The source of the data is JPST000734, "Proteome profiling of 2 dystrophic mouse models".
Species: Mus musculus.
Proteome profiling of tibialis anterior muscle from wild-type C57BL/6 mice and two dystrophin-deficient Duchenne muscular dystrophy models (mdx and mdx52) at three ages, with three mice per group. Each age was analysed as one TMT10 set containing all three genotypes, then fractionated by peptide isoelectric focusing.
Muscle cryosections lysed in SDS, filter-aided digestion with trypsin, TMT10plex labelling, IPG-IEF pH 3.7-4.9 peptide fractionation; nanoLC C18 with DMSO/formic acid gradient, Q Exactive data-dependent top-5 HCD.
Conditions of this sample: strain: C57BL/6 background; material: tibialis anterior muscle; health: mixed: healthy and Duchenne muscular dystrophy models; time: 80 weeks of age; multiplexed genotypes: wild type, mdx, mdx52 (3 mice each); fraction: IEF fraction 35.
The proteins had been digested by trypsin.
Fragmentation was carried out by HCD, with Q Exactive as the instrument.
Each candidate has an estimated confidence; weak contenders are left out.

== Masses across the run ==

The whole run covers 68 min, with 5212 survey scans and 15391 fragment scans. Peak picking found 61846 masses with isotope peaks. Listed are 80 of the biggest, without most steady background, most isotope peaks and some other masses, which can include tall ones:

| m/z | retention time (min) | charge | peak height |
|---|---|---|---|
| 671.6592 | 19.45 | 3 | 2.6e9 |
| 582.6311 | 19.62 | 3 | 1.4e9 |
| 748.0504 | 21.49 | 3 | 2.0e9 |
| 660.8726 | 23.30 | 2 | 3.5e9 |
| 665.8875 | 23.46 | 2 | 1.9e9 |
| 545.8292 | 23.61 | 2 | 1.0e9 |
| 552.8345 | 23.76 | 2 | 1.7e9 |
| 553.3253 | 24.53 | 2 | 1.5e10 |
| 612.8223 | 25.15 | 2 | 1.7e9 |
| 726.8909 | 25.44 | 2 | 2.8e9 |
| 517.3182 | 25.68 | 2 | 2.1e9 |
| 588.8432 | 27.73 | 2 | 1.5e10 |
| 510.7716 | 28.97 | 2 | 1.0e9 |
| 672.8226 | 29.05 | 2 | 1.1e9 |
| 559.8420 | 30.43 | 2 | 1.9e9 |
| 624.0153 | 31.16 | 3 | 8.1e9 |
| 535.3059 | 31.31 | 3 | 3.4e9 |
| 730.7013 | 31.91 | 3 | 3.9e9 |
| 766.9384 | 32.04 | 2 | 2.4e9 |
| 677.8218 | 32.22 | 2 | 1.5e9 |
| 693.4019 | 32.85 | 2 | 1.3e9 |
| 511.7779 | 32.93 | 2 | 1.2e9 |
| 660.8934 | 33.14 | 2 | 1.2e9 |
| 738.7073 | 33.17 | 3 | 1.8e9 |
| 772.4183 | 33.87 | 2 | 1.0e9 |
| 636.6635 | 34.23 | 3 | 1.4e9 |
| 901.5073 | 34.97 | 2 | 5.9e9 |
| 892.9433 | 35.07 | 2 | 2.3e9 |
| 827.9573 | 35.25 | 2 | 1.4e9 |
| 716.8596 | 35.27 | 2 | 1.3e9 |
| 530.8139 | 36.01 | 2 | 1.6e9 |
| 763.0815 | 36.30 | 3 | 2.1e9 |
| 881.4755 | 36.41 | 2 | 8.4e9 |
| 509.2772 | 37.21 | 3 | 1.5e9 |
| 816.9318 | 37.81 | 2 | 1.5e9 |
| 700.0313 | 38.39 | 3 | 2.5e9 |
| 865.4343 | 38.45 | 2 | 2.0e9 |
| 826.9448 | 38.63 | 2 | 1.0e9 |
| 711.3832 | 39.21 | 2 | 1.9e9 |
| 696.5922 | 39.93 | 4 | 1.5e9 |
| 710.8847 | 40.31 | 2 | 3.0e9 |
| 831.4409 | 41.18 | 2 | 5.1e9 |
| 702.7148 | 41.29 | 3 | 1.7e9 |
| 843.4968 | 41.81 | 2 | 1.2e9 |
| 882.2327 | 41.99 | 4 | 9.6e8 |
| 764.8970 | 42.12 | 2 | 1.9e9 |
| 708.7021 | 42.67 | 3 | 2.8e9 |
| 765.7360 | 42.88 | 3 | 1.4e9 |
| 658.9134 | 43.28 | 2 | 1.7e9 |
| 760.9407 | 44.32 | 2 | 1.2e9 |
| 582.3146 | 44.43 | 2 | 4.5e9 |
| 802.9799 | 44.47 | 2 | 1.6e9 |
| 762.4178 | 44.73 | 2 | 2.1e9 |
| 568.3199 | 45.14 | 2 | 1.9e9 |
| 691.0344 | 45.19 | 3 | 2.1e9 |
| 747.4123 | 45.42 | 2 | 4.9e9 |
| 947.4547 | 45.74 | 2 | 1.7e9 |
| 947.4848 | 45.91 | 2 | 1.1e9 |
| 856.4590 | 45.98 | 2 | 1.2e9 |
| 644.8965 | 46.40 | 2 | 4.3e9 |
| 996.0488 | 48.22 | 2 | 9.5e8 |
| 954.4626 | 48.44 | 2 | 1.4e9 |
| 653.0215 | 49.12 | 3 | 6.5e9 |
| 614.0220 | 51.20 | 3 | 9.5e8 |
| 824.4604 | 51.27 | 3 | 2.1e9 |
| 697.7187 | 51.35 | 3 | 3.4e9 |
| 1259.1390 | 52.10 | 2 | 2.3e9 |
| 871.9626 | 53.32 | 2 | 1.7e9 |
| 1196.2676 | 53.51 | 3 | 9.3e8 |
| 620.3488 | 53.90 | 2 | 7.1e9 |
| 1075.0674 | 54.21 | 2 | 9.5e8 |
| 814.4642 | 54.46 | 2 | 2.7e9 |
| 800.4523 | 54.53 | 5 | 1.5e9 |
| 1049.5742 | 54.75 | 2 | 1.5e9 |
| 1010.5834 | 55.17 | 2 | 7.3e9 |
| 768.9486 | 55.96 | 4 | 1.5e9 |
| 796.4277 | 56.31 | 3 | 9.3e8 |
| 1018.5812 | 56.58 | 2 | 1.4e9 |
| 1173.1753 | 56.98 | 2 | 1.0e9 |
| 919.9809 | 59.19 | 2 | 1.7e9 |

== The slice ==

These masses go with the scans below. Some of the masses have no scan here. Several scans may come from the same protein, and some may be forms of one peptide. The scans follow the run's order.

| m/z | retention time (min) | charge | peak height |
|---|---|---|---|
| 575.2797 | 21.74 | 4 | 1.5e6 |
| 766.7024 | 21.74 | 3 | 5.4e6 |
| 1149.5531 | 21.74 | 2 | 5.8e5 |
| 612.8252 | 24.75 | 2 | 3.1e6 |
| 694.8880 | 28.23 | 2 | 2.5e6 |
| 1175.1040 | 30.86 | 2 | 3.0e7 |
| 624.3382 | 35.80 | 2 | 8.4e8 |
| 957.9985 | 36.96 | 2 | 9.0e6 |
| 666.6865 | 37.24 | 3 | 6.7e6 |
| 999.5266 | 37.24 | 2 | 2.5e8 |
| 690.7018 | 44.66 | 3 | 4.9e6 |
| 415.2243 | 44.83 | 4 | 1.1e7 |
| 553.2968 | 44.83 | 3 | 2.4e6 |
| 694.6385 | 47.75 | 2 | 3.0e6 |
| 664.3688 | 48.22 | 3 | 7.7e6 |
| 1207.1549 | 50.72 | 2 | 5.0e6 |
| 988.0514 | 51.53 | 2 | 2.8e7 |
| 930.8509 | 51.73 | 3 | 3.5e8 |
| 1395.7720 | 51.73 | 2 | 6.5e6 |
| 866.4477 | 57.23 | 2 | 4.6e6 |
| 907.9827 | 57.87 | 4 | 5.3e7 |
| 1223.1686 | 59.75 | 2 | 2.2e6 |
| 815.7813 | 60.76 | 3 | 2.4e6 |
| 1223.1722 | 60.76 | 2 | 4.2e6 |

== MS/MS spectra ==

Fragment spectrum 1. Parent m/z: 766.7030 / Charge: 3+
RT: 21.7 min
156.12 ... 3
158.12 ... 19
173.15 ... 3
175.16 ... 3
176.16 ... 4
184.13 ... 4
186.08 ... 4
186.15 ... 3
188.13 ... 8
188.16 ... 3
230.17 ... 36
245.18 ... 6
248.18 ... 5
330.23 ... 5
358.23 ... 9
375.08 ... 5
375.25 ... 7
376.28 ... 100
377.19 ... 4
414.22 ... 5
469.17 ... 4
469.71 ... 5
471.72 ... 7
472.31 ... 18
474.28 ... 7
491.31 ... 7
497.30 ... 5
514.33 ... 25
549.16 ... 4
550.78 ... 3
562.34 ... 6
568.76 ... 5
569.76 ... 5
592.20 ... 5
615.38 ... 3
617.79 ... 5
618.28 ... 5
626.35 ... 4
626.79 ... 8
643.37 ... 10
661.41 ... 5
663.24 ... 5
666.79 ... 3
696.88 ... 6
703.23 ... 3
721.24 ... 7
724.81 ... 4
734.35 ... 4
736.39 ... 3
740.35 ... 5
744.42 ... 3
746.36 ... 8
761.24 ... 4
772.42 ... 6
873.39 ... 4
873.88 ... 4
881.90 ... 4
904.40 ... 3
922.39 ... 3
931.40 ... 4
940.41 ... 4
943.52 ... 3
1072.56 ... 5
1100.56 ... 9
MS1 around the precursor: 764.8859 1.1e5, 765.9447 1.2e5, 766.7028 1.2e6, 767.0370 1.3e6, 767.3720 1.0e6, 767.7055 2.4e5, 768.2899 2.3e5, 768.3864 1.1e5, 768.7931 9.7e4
Peptide: (+229.16)-QREEQAEPDGTEVADK(+229.16), carrying a calcium ion in place of two protons (+37.947 Da) at an undetermined site
Confidence: high
Source protein: Myosin-4 (Myh4, Q5SX39) (or a close relative)
Fragment matches: 230.17 [intact tag]; 330.23 [a1+]; 358.23 [b1+]; 376.28 [y1+]; 474.28 [y2-NH3+]; 491.31 [y2+]; 497.30 [b2-NH3+]; 514.33 [b2+]; 550.78 [b7++]; 562.34 [y3+]; 615.38 [a3+]; 626.35 [b3-NH3+]; 643.37 [b3+]; 661.41 [y4+]; 666.79 [b9-H2O++]; 744.42 [a4+]; 772.42 [b4+]; 904.40 [b14++]; 1072.56 [a7+]; 1100.56 [b7+]

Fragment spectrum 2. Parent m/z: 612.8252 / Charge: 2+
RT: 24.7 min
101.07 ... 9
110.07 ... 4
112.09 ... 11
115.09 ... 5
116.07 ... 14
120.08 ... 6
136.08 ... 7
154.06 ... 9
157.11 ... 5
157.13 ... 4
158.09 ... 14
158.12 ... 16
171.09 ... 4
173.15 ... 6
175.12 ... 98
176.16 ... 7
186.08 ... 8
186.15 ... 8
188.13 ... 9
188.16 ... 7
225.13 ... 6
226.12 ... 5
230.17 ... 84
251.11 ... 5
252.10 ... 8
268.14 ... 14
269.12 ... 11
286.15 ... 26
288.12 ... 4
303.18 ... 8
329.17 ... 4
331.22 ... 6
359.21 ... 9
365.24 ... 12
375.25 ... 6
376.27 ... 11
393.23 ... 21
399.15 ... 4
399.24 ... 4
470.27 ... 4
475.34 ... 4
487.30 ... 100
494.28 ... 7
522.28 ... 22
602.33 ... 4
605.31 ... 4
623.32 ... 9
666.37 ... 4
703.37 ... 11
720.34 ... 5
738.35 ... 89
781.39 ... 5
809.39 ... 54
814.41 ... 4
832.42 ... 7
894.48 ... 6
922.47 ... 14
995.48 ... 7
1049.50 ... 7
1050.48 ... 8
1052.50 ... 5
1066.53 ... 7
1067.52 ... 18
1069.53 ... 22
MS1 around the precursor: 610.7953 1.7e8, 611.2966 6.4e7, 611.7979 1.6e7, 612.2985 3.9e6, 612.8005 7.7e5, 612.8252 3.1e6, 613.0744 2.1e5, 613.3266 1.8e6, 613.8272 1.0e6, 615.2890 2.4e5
Peptide: (+229.16)-YETDAIQR
Confidence: very high
Source protein: Myosin-4 (Myh4, Q5SX39) (or a close relative)
Fragment matches: 101.07 [Q immonium]; 112.09 [R-NH3 immonium]; 136.08 [Y immonium]; 157.11 [y1-H2O+]; 158.09 [y1-NH3+]; 175.12 [y1+]; 230.17 [intact tag]; 286.15 [y2-NH3+]; 288.12 [TDA internal]; 303.18 [y2+]; 365.24 [a1+]; 393.23 [b1+]; 399.24 [y3-NH3+]; 470.27 [y4-NH3+]; 487.30 [y4+]; 494.28 [a2+]; 522.28 [b2+]; 602.33 [y5+]; 605.31 [b3-H2O+]; 623.32 [b3+]; 703.37 [y6+]; 720.34 [b4-H2O+]; 738.35 [b4+]; 781.39 [a5+]; 809.39 [b5+]; 814.41 [y7-H2O+]; 832.42 [y7+]; 894.48 [a6+]; 922.47 [b6+]

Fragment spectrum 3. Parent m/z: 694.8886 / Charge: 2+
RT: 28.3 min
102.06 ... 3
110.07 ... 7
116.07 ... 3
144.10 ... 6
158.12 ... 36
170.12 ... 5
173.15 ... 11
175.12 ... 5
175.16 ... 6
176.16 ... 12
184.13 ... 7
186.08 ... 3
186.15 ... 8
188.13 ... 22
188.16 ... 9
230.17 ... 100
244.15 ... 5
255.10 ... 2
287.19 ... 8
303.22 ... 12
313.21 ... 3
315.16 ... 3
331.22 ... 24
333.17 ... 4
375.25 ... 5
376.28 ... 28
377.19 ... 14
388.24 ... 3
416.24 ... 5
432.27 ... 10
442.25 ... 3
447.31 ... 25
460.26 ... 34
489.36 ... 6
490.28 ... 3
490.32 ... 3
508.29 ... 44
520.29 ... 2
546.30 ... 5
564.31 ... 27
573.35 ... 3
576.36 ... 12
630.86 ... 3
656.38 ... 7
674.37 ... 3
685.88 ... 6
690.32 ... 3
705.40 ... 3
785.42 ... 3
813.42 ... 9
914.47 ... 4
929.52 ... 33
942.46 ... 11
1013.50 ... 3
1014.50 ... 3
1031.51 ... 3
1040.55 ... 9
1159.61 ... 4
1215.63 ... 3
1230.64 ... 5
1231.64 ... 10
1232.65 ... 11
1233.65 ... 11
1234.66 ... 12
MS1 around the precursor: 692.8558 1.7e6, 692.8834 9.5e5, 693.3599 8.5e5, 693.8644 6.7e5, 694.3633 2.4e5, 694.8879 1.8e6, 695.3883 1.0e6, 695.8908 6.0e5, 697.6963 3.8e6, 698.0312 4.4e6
Peptide: (+229.16)-TEE(-18.01)LEEAK(+229.16)
Confidence: moderate
Could also be: (+229.16)-TEELE(-18.01)EAK(+229.16) [very low]
The peaks do not settle the modification site.
Source protein: Myosin-4 (Myh4, Q5SX39) (or a close relative)
Fragment matches for the leading candidate: 102.06 [E immonium]; 230.17 [intact tag]; 303.22 [a1+]; 331.22 [b1+]; 376.28 [y1+]; 432.27 [a2+]; 442.25 [b2-H2O+]; 447.31 [y2+]; 460.26 [b2+]; 576.36 [y3+]; 685.88 [precursor-H2O++]; 705.40 [y4+]; 785.42 [a5+]; 813.42 [b5+]; 914.47 [a6+]; 929.52 [y6+]; 942.46 [b6+]; 1013.50 [b7+]; 1014.50 [b7+ 13C]; 1040.55 [y7-H2O+]

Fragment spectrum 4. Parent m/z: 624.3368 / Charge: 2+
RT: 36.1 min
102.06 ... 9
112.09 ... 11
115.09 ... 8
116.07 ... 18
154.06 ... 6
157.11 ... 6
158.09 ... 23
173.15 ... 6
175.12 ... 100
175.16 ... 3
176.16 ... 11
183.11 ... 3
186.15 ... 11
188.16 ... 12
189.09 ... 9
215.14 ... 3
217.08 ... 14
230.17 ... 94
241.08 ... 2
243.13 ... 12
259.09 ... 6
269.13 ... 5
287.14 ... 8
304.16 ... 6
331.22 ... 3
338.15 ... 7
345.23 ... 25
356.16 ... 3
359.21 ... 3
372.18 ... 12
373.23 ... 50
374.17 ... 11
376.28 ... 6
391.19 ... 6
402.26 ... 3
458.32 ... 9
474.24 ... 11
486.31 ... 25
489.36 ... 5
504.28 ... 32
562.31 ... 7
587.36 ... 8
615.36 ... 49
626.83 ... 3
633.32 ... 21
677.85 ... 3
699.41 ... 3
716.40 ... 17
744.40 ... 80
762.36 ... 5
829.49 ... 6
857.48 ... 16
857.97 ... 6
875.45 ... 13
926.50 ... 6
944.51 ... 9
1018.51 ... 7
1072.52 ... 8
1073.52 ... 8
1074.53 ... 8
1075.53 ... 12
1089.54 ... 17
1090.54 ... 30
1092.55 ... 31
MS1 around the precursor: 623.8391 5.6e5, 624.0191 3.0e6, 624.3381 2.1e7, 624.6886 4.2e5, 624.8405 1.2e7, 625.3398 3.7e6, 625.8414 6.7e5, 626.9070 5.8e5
Peptide: (+229.16)-E(+14.02)LEEISER
Confidence: low
Could also be: (+229.16)-E(+14.02)LEELSER [low]
The sequence fits with Ile and with Leu.
Source protein: Myosin-4 (Myh4, Q5SX39) (or a close relative)
Fragment matches for the leading candidate: 102.06 [E immonium]; 112.09 [R-NH3 immonium]; 157.11 [y1-H2O+]; 158.09 [y1-NH3+]; 175.12 [y1+]; 189.09 [SE-CO internal]; 215.14 [LE-CO internal]; 217.08 [SE internal]; 230.17 [intact tag]; 241.08 [EE-H2O internal]; 243.13 [LE internal]; 259.09 [EE internal]; 287.14 [y2-NH3+]; 304.16 [y2+]; 345.23 [a1+]; 372.18 [LEE internal]; 373.23 [b1+]; 374.17 [y3-NH3+]; 391.19 [y3+]; 458.32 [a2+]; 486.31 [b2+]; 504.28 [y4+]; 587.36 [a3+]; 615.36 [b3+]; 633.32 [y5+]; 716.40 [a4+]; 744.40 [b4+]; 762.36 [y6+]; 829.49 [a5+]; 857.48 [b5+]; 875.45 [y7+]; 926.50 [b6-H2O+]; 944.51 [b6+]

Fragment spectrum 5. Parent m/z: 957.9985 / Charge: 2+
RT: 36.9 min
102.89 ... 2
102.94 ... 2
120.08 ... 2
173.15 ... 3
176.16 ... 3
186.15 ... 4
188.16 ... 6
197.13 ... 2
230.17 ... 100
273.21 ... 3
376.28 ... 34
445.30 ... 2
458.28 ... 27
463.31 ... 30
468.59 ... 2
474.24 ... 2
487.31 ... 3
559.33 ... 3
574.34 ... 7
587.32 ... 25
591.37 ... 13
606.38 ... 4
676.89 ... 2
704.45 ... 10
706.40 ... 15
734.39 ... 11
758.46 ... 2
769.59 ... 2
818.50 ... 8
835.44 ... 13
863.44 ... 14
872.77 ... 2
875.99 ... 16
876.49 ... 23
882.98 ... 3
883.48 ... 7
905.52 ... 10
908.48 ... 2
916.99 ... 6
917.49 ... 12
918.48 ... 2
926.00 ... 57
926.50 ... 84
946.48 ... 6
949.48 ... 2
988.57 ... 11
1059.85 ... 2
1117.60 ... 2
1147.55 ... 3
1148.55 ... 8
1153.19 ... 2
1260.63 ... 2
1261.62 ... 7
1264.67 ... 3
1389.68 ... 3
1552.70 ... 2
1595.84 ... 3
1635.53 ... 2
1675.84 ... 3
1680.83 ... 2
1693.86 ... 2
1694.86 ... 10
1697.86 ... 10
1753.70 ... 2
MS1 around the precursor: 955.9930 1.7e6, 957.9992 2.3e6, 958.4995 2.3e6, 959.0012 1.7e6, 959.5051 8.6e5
Peptide: (+229.16)-K(+100.02)EFEM(+15.99)SNLQSK(+229.16)
Confidence: high
Source protein: Myosin-4 (Myh4, Q5SX39) (or a close relative)
Fragment matches: 120.08 [F immonium]; 230.17 [intact tag]; 376.28 [y1+]; 445.30 [y2-H2O+]; 458.28 [b1+]; 463.31 [y2+]; 559.33 [a2+]; 574.34 [y3-NH3+]; 587.32 [b2+]; 591.37 [y3+]; 704.45 [y4+]; 706.40 [a3+]; 734.39 [b3+]; 818.50 [y5+]; 835.44 [a4+]; 863.44 [b4+]; 905.52 [y6+]; 926.00 [precursor-CH4SO++]; 926.50 [precursor-CH4SO++ 13C]; 946.48 [b5-CH4SO+]; 949.48 [precursor-NH3++]; 988.57 [y7-CH4SO+]; 1117.60 [y8-CH4SO+]; 1147.55 [b7-CH4SO+]; 1260.63 [b8-CH4SO+]; 1264.67 [y9-CH4SO+]

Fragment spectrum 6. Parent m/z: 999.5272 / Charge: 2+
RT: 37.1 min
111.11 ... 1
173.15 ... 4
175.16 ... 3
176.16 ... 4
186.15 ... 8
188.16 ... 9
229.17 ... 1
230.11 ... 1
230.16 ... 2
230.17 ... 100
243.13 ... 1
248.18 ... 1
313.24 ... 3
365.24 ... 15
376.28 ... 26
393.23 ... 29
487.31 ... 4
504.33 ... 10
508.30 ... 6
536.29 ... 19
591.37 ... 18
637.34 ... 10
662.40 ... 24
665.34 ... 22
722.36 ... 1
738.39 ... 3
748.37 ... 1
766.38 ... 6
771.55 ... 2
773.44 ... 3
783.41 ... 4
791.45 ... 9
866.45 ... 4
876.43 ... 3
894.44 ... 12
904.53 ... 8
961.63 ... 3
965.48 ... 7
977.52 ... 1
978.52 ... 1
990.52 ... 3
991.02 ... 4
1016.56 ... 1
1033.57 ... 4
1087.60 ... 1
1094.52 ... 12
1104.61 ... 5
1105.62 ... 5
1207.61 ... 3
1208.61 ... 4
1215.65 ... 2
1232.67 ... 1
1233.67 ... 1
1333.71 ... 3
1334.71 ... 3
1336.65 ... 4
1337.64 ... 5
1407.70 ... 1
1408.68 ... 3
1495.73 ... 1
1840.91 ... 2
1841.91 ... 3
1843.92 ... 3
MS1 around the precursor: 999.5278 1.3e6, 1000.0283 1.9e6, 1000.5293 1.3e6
Peptide: (+229.16)-YE(+14.02)ETQAELEASQK(+229.16)
Confidence: high
Source protein: Myosin-4 (Myh4, Q5SX39)
Fragment matches: 230.11 [TQ internal]; 230.17 [intact tag]; 243.13 [EL internal]; 365.24 [a1+]; 376.28 [y1+]; 393.23 [b1+]; 487.31 [y2-NH3+]; 504.33 [y2+]; 508.30 [a2+]; 536.29 [b2+]; 591.37 [y3+]; 637.34 [a3+]; 662.40 [y4+]; 665.34 [b3+]; 738.39 [a4+]; 748.37 [b4-H2O+]; 766.38 [b4+]; 773.44 [y5-H2O+]; 791.45 [y5+]; 866.45 [a5+]; 876.43 [b5-H2O+]; 894.44 [b5+]; 904.53 [y6+]; 965.48 [b6+]; 990.52 [precursor-H2O++]; 991.02 [precursor-NH3++]; 1033.57 [y7+]; 1094.52 [b7+]; 1104.61 [y8+]; 1105.62 [y8+ 13C]; 1207.61 [b8+]; 1208.61 [b8+ 13C]; 1215.65 [y9-NH3+]; 1232.67 [y9+]; 1233.67 [y9+ 13C]; 1333.71 [y10+]; 1334.71 [y10+ 13C]; 1336.65 [b9+]; 1337.64 [b9+ 13C]; 1407.70 [b10+]

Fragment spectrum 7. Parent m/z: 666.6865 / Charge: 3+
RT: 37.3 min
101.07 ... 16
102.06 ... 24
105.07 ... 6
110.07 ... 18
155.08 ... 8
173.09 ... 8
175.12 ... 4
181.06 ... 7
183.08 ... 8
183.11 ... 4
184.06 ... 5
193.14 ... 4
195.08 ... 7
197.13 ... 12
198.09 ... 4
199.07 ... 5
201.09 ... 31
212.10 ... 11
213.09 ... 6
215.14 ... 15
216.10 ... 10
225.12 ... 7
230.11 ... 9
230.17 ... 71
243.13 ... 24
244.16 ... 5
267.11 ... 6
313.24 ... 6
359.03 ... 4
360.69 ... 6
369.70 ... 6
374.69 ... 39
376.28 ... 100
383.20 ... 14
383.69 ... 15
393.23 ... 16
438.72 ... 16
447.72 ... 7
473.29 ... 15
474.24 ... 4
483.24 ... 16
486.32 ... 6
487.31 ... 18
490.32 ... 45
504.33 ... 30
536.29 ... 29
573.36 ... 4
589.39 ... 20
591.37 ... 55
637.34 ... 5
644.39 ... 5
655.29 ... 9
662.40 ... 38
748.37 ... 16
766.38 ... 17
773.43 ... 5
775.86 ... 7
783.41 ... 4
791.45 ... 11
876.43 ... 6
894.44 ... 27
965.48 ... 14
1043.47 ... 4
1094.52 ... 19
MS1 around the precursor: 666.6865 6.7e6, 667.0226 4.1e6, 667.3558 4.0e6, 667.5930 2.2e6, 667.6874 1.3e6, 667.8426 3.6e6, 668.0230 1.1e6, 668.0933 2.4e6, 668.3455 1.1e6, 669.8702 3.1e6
Same neutral mass as scan 6, in a different charge state and at about the same time. Shared peaks include scan 6's b5+, b6+, b7+, y1+, y2+, y3+, y4+ and y5+.
Peptide: (+229.16)-YE(+14.02)ETQAELEASQK(+229.16)
Confidence: high
Source protein: Myosin-4 (Myh4, Q5SX39)
Fragment matches: 101.07 [Q immonium]; 102.06 [E immonium]; 173.09 [AE-CO internal]; 183.08 [AE-H2O internal]; 198.09 [SQ-H2O internal]; 201.09 [AE internal]; 212.10 [TQ-H2O internal]; 215.14 [EL-CO internal]; 216.10 [SQ internal]; 225.12 [EL-H2O internal]; 230.11 [TQ internal]; 230.17 [intact tag]; 243.13 [EL internal]; 244.16 [y2-NH3++]; 376.28 [y1+]; 393.23 [b1+]; 486.32 [y2-H2O+]; 487.31 [y2-NH3+]; 504.33 [y2+]; 536.29 [b2+]; 573.36 [y3-H2O+]; 591.37 [y3+]; 637.34 [a3+]; 644.39 [y4-H2O+]; 662.40 [y4+]; 748.37 [b4-H2O+]; 766.38 [b4+]; 773.43 [y5-H2O+]; 791.45 [y5+]; 876.43 [b5-H2O+]; 894.44 [b5+]; 965.48 [b6+]; 1094.52 [b7+]

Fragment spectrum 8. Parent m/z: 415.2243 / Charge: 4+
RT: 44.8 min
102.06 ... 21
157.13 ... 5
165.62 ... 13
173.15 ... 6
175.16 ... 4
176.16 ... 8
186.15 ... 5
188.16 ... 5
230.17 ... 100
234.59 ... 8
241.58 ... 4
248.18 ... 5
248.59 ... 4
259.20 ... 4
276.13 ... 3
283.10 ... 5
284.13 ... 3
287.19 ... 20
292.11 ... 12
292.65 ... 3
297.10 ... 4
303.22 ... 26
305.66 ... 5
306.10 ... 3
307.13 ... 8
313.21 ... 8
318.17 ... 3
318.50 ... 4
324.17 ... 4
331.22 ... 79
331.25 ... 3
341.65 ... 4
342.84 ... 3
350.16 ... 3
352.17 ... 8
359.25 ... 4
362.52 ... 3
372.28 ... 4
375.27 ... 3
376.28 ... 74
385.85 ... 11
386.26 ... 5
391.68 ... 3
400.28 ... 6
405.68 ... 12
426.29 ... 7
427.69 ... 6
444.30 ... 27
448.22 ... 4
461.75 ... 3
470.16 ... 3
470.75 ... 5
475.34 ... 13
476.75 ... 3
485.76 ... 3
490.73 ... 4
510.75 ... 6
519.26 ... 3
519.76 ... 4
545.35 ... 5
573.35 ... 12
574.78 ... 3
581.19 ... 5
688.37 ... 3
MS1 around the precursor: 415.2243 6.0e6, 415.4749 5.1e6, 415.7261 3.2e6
Peptide: (+229.16)-TLEDQLSEVK(+229.16), carrying a calcium ion in place of two protons (+37.947 Da) at an undetermined site
Confidence: high
Source protein: Myosin-4 (Myh4, Q5SX39)
Fragment matches: 102.06 [E immonium]; 230.17 [intact tag]; 303.22 [a1+]; 331.22 [b1+]; 359.25 [y1-NH3+]; 376.28 [y1+]; 426.29 [b2-H2O+]; 444.30 [b2+]; 475.34 [y2+]; 476.75 [y6-H2O++]; 485.76 [y6++]; 545.35 [a3+]; 573.35 [b3+]; 688.37 [b4+]

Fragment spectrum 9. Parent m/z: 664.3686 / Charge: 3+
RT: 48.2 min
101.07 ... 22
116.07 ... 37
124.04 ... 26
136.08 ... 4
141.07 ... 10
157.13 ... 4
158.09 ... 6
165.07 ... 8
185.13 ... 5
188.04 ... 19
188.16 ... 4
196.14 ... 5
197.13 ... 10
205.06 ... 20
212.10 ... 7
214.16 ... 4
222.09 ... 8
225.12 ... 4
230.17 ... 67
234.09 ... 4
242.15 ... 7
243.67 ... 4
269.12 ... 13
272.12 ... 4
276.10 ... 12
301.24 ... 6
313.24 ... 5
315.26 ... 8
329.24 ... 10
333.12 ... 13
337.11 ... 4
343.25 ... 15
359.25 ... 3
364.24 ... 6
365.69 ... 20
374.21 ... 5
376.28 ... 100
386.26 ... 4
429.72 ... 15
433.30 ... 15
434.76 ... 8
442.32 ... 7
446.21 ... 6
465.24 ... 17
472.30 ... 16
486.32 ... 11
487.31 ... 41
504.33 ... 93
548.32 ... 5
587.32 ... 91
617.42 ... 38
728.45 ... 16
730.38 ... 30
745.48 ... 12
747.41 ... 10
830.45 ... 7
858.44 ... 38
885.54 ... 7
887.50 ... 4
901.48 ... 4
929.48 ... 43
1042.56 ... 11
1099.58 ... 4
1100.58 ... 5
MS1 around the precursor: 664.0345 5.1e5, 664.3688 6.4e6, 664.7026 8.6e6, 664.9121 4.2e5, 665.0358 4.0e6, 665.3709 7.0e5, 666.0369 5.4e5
Peptide: (+229.16)-IEDE(+14.02)QALGM(+15.99)QLQK(+229.16)
Confidence: high
Source protein: Myosin-4 (Myh4, Q5SX39) (or a close relative)
Fragment matches: 101.07 [Q immonium]; 157.13 [AL-CO internal]; 185.13 [AL internal]; 205.06 [GM(+15.99) internal]; 214.16 [QL-CO internal]; 230.17 [intact tag]; 242.15 [QL internal]; 272.12 [E(+14.02)Q internal]; 276.10 [M(+15.99)Q internal]; 315.26 [a1+]; 333.12 [GM(+15.99)Q internal]; 343.25 [b1+]; 359.25 [y1-NH3+]; 376.28 [y1+]; 446.21 [LGM(+15.99)Q internal]; 472.30 [b2+]; 486.32 [y2-H2O+]; 487.31 [y2-NH3+]; 504.33 [y2+]; 587.32 [b3+]; 617.42 [y3+]; 728.45 [y4-NH3+]; 730.38 [b4+]; 745.48 [y4+]; 830.45 [a5+]; 858.44 [b5+]; 901.48 [a6+]; 929.48 [b6+]; 1042.56 [b7+]; 1099.58 [b8+]; 1100.58 [b8+ 13C]

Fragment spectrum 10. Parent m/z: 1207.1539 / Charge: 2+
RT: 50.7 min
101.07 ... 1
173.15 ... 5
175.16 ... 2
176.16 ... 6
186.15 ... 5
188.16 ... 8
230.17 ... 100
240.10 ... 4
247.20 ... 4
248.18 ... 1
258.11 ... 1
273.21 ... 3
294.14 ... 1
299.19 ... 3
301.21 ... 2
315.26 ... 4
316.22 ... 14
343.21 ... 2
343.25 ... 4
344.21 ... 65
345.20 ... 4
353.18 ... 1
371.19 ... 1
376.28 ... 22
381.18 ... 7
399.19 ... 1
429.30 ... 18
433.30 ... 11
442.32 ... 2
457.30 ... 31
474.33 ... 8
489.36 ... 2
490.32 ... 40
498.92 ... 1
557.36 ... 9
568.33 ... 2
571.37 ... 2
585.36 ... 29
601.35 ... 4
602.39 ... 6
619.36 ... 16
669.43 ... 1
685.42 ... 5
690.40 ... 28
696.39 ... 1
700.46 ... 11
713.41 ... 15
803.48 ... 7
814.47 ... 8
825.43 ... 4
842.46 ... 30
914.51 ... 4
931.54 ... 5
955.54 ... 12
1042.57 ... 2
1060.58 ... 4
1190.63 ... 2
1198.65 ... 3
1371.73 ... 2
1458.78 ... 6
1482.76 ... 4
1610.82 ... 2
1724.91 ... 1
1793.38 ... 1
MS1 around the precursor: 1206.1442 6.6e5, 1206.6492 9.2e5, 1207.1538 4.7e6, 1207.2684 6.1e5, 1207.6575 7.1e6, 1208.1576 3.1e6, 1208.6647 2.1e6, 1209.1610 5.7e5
Peptide: (+229.16)-NLQQEISD(-18.01)LTEQIAEGGK(+229.16)
Confidence: moderate
Could also be: (+229.16)-NLQQEISDLT(-18.01)EQIAEGGK(+229.16) [very low]
The peaks do not settle the modification site.
Source protein: Myosin-4 (Myh4, Q5SX39) (or a close relative)
Fragment matches for the leading candidate: 101.07 [Q immonium]; 230.17 [intact tag]; 240.10 [QE-H2O internal]; 258.11 [QE internal]; 316.22 [a1+]; 344.21 [b1+]; 353.18 [QEI-H2O internal]; 371.19 [QEI internal]; 376.28 [y1+]; 399.19 [SD(-18.01)LT internal]; 429.30 [a2+]; 433.30 [y2+]; 457.30 [b2+]; 490.32 [y3+]; 557.36 [a3+]; 568.33 [b3-NH3+]; 585.36 [b3+]; 601.35 [y4-H2O+]; 619.36 [y4+]; 685.42 [a4+]; 690.40 [y5+]; 696.39 [b4-NH3+]; 713.41 [b4+]; 803.48 [y6+]; 814.47 [a5+]; 825.43 [b5-NH3+]; 842.46 [b5+]; 914.51 [y7-NH3+]; 931.54 [y7+]; 955.54 [b6+]; 1042.57 [b7+]; 1060.58 [y8+]; 1198.65 [precursor-NH3++]; 1371.73 [y11+]; 1458.78 [y12+]; 1482.76 [b11+]; 1610.82 [b12+]

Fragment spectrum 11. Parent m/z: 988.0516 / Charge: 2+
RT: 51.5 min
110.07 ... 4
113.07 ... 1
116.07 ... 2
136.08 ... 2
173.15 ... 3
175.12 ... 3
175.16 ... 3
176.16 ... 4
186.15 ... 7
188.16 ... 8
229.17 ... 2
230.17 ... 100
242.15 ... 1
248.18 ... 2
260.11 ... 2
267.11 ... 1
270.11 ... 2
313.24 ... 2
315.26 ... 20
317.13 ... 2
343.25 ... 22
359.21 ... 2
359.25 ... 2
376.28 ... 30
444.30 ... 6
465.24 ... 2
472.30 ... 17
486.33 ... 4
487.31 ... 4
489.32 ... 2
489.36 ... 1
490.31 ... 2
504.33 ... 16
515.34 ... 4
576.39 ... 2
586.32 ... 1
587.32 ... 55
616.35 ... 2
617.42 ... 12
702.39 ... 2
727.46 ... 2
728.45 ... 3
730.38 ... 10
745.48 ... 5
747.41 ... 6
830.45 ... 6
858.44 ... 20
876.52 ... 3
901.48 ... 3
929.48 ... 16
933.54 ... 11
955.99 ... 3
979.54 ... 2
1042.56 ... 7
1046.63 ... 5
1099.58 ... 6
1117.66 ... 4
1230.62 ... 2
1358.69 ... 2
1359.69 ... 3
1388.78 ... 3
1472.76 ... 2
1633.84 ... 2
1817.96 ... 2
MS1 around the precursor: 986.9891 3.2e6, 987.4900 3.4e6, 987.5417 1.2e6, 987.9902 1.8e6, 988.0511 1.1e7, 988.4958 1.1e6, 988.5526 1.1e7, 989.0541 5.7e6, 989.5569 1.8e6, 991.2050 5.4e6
Relative to scan 9, this peptide measures about 16.00 Da lighter. The peaks in common include that scan's b5+, b6+, b7+, b8+, y1+, y2+, y3+ and y4+.
Peptide: (+229.16)-IEDE(+14.02)QALGMQLQK(+229.16)
Confidence: high
Source protein: Myosin-4 (Myh4, Q5SX39) (or a close relative)
Fragment matches: 230.17 [intact tag]; 242.15 [QL internal]; 260.11 [MQ internal]; 315.26 [a1+]; 317.13 [GMQ internal]; 343.25 [b1+]; 359.25 [y1-NH3+]; 376.28 [y1+]; 444.30 [a2+]; 472.30 [b2+]; 486.33 [y2-H2O+]; 487.31 [y2-NH3+]; 504.33 [y2+]; 587.32 [b3+]; 617.42 [y3+]; 702.39 [a4+]; 727.46 [y4-H2O+]; 728.45 [y4-NH3+]; 730.38 [b4+]; 745.48 [y4+]; 830.45 [a5+]; 858.44 [b5+]; 876.52 [y5+]; 901.48 [a6+]; 929.48 [b6+]; 933.54 [y6+]; 979.54 [precursor-NH3++]; 1042.56 [b7+]; 1046.63 [y7+]; 1099.58 [b8+]; 1117.66 [y8+]; 1230.62 [b9+]; 1358.69 [b10+]; 1388.78 [y10+]

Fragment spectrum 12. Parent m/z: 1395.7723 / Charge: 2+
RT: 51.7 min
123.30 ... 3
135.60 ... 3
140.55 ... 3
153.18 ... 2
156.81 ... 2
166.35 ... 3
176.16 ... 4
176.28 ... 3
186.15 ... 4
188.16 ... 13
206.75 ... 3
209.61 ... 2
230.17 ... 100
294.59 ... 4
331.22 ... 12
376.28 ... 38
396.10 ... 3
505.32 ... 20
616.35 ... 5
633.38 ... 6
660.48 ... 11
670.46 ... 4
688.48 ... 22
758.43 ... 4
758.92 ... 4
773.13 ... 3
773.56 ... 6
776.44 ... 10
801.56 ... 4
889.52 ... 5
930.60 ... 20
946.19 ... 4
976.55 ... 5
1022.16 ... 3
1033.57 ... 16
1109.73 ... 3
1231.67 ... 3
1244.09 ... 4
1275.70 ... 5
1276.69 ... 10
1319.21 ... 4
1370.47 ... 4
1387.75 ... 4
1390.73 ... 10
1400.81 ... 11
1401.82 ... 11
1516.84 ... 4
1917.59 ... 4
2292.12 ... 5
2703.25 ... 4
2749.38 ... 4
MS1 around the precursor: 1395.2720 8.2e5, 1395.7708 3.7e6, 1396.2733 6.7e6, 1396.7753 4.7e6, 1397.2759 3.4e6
Peptide: (+229.16)-TK(+229.16)LEQQVDDLEGSLE(+14.02)QEK(+229.16)
Confidence: high
Source protein: Myosin-4 (Myh4, Q5SX39) (or a close relative)
Fragment matches: 230.17 [intact tag]; 331.22 [b1+]; 376.28 [y1+]; 505.32 [y2+]; 616.35 [y3-NH3+]; 633.38 [y3+]; 660.48 [a2+]; 670.46 [b2-H2O+]; 688.48 [b2+]; 758.43 [b9++]; 758.92 [b9++ 13C]; 773.56 [a3+]; 776.44 [y4+]; 801.56 [b3+]; 889.52 [y5+]; 930.60 [b4+]; 976.55 [y6+]; 1033.57 [y7+]; 1275.70 [y9+]; 1390.73 [y10+]; 1400.81 [b8+]; 1401.82 [b8+ 13C]

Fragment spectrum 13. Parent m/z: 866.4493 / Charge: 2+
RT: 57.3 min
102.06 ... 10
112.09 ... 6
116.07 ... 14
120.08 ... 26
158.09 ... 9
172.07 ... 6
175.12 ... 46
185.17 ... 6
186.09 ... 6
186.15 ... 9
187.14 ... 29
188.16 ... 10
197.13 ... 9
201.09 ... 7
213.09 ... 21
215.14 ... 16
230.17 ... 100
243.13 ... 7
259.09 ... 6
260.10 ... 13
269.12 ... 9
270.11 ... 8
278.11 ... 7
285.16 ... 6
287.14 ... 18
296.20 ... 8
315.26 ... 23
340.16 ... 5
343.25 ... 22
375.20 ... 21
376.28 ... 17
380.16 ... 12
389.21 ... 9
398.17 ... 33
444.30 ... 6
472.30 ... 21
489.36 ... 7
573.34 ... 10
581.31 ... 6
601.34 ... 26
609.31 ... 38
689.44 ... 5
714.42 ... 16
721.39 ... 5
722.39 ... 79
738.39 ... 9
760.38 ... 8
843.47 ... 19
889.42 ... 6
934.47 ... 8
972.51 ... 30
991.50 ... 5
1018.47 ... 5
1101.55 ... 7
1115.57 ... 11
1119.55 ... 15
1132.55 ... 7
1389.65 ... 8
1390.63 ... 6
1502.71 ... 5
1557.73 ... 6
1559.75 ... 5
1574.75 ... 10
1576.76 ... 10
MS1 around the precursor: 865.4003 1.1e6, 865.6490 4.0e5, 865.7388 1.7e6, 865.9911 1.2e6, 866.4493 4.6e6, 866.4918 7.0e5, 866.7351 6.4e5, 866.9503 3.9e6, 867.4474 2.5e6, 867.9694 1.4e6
Peptide: (+229.16)-IEELEEEIE(+14.02)AER
Confidence: very low
Could also be: (+229.16)-IEELEEE(+14.02)IEAER [very low]; (+229.16)-IEELEEE(+14.02)LEAER [very low]
Source protein: Myosin-4 (Myh4, Q5SX39) (or a close relative)
Fragment matches for the leading candidate: 102.06 [E immonium]; 112.09 [R-NH3 immonium]; 158.09 [y1-NH3+]; 175.12 [y1+]; 230.17 [intact tag]; 287.14 [y2-NH3+]; 315.26 [a1+]; 343.25 [b1+]; 375.20 [y3+]; 444.30 [a2+]; 472.30 [b2+]; 573.34 [a3+]; 601.34 [b3+]; 714.42 [b4+]; 760.38 [y6+]; 843.47 [b5+]; 889.42 [y7+]; 972.51 [b6+]; 1018.47 [y8+]; 1101.55 [b7+]; 1389.65 [y11+]

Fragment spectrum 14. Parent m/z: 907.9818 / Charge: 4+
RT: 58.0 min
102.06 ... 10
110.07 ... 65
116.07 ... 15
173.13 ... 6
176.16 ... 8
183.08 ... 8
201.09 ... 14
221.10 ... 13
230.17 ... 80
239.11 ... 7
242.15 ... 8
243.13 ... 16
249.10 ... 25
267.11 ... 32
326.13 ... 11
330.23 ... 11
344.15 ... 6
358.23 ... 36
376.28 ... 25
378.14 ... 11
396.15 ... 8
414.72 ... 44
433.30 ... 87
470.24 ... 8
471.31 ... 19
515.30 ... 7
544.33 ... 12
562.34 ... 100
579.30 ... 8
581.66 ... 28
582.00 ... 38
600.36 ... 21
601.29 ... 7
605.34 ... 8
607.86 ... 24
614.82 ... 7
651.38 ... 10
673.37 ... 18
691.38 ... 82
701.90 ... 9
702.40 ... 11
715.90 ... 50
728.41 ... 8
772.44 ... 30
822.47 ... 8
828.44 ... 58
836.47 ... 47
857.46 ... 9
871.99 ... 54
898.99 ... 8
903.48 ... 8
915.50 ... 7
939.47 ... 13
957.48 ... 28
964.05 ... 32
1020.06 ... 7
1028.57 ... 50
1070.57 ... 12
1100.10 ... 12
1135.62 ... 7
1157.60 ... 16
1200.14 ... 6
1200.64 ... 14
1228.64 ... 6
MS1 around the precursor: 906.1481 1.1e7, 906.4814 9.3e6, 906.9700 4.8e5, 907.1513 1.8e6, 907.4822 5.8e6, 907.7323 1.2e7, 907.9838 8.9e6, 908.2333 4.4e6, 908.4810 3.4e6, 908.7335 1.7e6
Peptide: unidentified

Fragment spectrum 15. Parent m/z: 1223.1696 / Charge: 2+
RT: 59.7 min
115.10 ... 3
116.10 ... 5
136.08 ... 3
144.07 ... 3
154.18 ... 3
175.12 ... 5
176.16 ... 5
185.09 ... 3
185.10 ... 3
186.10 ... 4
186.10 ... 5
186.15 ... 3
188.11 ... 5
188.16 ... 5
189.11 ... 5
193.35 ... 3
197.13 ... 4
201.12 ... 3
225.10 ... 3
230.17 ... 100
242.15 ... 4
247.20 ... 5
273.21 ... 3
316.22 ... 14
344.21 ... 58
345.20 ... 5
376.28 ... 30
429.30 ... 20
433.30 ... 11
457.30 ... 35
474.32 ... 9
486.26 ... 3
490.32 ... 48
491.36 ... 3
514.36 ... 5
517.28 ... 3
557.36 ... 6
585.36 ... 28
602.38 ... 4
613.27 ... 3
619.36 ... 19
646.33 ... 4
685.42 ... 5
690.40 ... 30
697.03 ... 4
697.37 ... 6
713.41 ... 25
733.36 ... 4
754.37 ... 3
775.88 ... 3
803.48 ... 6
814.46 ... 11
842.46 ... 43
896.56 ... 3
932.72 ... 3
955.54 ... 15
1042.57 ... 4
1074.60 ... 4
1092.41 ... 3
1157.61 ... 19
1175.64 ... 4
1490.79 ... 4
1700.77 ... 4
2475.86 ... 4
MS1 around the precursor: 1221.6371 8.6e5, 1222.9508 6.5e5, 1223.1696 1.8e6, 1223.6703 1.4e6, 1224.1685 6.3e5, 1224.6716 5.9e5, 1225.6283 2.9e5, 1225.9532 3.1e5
Peptide: (+229.16)-NLQQEISDLTE(+14.02)QIAEGGK(+229.16)
Confidence: high
Source protein: Myosin-4 (Myh4, Q5SX39) (or a close relative)
Fragment matches: 201.12 [IS internal]; 230.17 [intact tag]; 242.15 [LQ internal]; 316.22 [a1+]; 344.21 [b1+]; 376.28 [y1+]; 429.30 [a2+]; 433.30 [y2+]; 457.30 [b2+]; 486.26 [LTE(+14.02)Q internal]; 490.32 [y3+]; 557.36 [a3+]; 585.36 [b3+]; 619.36 [y4+]; 685.42 [a4+]; 690.40 [y5+]; 713.41 [b4+]; 803.48 [y6+]; 814.46 [a5+]; 842.46 [b5+]; 955.54 [b6+]; 1042.57 [b7+]; 1074.60 [y8+]; 1157.61 [b8+]; 1175.64 [y9+]; 1490.79 [y12+]

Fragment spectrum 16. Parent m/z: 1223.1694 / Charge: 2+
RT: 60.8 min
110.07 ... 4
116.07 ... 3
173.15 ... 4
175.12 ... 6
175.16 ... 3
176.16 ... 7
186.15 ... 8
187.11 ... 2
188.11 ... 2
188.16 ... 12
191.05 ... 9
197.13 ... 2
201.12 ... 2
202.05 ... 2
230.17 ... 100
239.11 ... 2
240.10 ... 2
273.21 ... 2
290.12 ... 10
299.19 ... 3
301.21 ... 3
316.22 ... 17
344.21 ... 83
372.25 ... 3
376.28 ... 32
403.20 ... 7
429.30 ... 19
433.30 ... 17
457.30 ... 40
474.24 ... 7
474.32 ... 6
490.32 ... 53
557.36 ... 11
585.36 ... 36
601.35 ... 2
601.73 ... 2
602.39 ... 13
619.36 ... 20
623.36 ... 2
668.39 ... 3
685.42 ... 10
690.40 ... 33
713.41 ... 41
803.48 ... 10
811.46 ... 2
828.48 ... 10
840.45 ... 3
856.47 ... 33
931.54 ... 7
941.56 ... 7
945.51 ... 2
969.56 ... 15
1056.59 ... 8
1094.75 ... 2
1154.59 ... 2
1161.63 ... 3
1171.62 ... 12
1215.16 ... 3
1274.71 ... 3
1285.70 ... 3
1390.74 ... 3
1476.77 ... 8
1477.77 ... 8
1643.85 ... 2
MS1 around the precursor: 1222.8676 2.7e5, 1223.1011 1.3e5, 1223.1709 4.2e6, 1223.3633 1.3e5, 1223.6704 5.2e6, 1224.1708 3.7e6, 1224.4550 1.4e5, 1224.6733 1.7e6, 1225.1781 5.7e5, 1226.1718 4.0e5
The same precursor as scan 15. A modification may sit on another residue here, which would move the fragments between the two sites. Recurring here: scan 15's b3+, b4+, y1+, y2+, y3+, y4+, y5+ and y6+.
Peptide: (+229.16)-NLQQE(+14.02)ISDLTEQIAEGGK(+229.16)
Confidence: high
Source protein: Myosin-4 (Myh4, Q5SX39) (or a close relative)
Fragment matches: 201.12 [IS internal]; 230.17 [intact tag]; 316.22 [a1+]; 344.21 [b1+]; 376.28 [y1+]; 429.30 [a2+]; 433.30 [y2+]; 457.30 [b2+]; 490.32 [y3+]; 557.36 [a3+]; 585.36 [b3+]; 601.35 [y4-H2O+]; 619.36 [y4+]; 685.42 [a4+]; 690.40 [y5+]; 713.41 [b4+]; 803.48 [y6+]; 828.48 [a5+]; 856.47 [b5+]; 931.54 [y7+]; 941.56 [a6+]; 969.56 [b6+]; 1056.59 [b7+]; 1154.59 [b8-NH3+]; 1161.63 [y9+]; 1171.62 [b8+]; 1274.71 [y10+]; 1476.77 [y12+]; 1477.77 [y12+ 13C]

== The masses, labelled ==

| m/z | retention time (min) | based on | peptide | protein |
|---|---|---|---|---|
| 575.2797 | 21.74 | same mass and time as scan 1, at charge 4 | (+229.16)-QREEQAEPDGTEVADK(+229.16) and a calcium ion in place of two protons (+37.947 Da), position not fixed by the fragments | Myh4 (or a close relative) |
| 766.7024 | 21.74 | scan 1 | (+229.16)-QREEQAEPDGTEVADK(+229.16) with a calcium ion in place of two protons (+37.947 Da) (unlocalised) | Myh4 (or a close relative) |
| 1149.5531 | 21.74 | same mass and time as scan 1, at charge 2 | (+229.16)-QREEQAEPDGTEVADK(+229.16), carrying a calcium ion in place of two protons (+37.947 Da) at an undetermined site | Myh4 (or a close relative) |
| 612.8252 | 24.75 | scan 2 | (+229.16)-YETDAIQR | Myh4 (or a close relative) |
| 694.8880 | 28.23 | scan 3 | (+229.16)-TEE(-18.01)LEEAK(+229.16) (site uncertain) | Myh4 (or a close relative) |
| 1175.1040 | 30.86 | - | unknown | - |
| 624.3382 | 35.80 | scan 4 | (+229.16)-E(+14.02)LEEISER (I or L uncertain) | Myh4 (or a close relative) |
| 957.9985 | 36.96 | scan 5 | (+229.16)-K(+100.02)EFEM(+15.99)SNLQSK(+229.16) | Myh4 (or a close relative) |
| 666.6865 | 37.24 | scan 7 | (+229.16)-YE(+14.02)ETQAELEASQK(+229.16) | Myh4 |
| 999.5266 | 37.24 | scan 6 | (+229.16)-YE(+14.02)ETQAELEASQK(+229.16) | Myh4 |
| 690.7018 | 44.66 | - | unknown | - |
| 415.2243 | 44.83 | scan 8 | (+229.16)-TLEDQLSEVK(+229.16), carrying a calcium ion in place of two protons (+37.947 Da) at an undetermined site | Myh4 |
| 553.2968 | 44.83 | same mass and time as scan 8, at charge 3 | (+229.16)-TLEDQLSEVK(+229.16) + a calcium ion in place of two protons (+37.947 Da) (site open) | Myh4 |
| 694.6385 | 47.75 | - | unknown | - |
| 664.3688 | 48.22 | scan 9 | (+229.16)-IEDE(+14.02)QALGM(+15.99)QLQK(+229.16) | Myh4 (or a close relative) |
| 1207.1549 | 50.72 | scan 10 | (+229.16)-NLQQEISD(-18.01)LTEQIAEGGK(+229.16) (site uncertain) | Myh4 (or a close relative) |
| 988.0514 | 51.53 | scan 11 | (+229.16)-IEDE(+14.02)QALGMQLQK(+229.16) | Myh4 (or a close relative) |
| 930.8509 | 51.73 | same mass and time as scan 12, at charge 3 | (+229.16)-TK(+229.16)LEQQVDDLEGSLE(+14.02)QEK(+229.16) | Myh4 (or a close relative) |
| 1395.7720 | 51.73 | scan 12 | (+229.16)-TK(+229.16)LEQQVDDLEGSLE(+14.02)QEK(+229.16) | Myh4 (or a close relative) |
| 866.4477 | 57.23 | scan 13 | (+229.16)-IEELEEEIE(+14.02)AER (site uncertain) | Myh4 (or a close relative) |
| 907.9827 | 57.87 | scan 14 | unknown | - |
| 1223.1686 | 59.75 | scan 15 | (+229.16)-NLQQEISDLTE(+14.02)QIAEGGK(+229.16) | Myh4 (or a close relative) |
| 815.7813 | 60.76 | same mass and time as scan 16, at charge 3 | (+229.16)-NLQQE(+14.02)ISDLTEQIAEGGK(+229.16) | Myh4 (or a close relative) |
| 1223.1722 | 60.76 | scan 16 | (+229.16)-NLQQE(+14.02)ISDLTEQIAEGGK(+229.16) | Myh4 (or a close relative) |

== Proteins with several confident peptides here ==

- Scans 1, 2, 3, 4, 5, 6, 7, 8, 9, 10, 11, 12, 13, 15 and 16: 11 peptides of Myosin-4 (Myh4, Q5SX39). These scans cover residues 371-386, 1029-1046, 1087-1110, 1119-1130, 1146-1153, 1255-1264, 1379-1394, 1464-1476 and 1508-1525 of its 1939 residues. 9 of the peptides could also come from a close relative.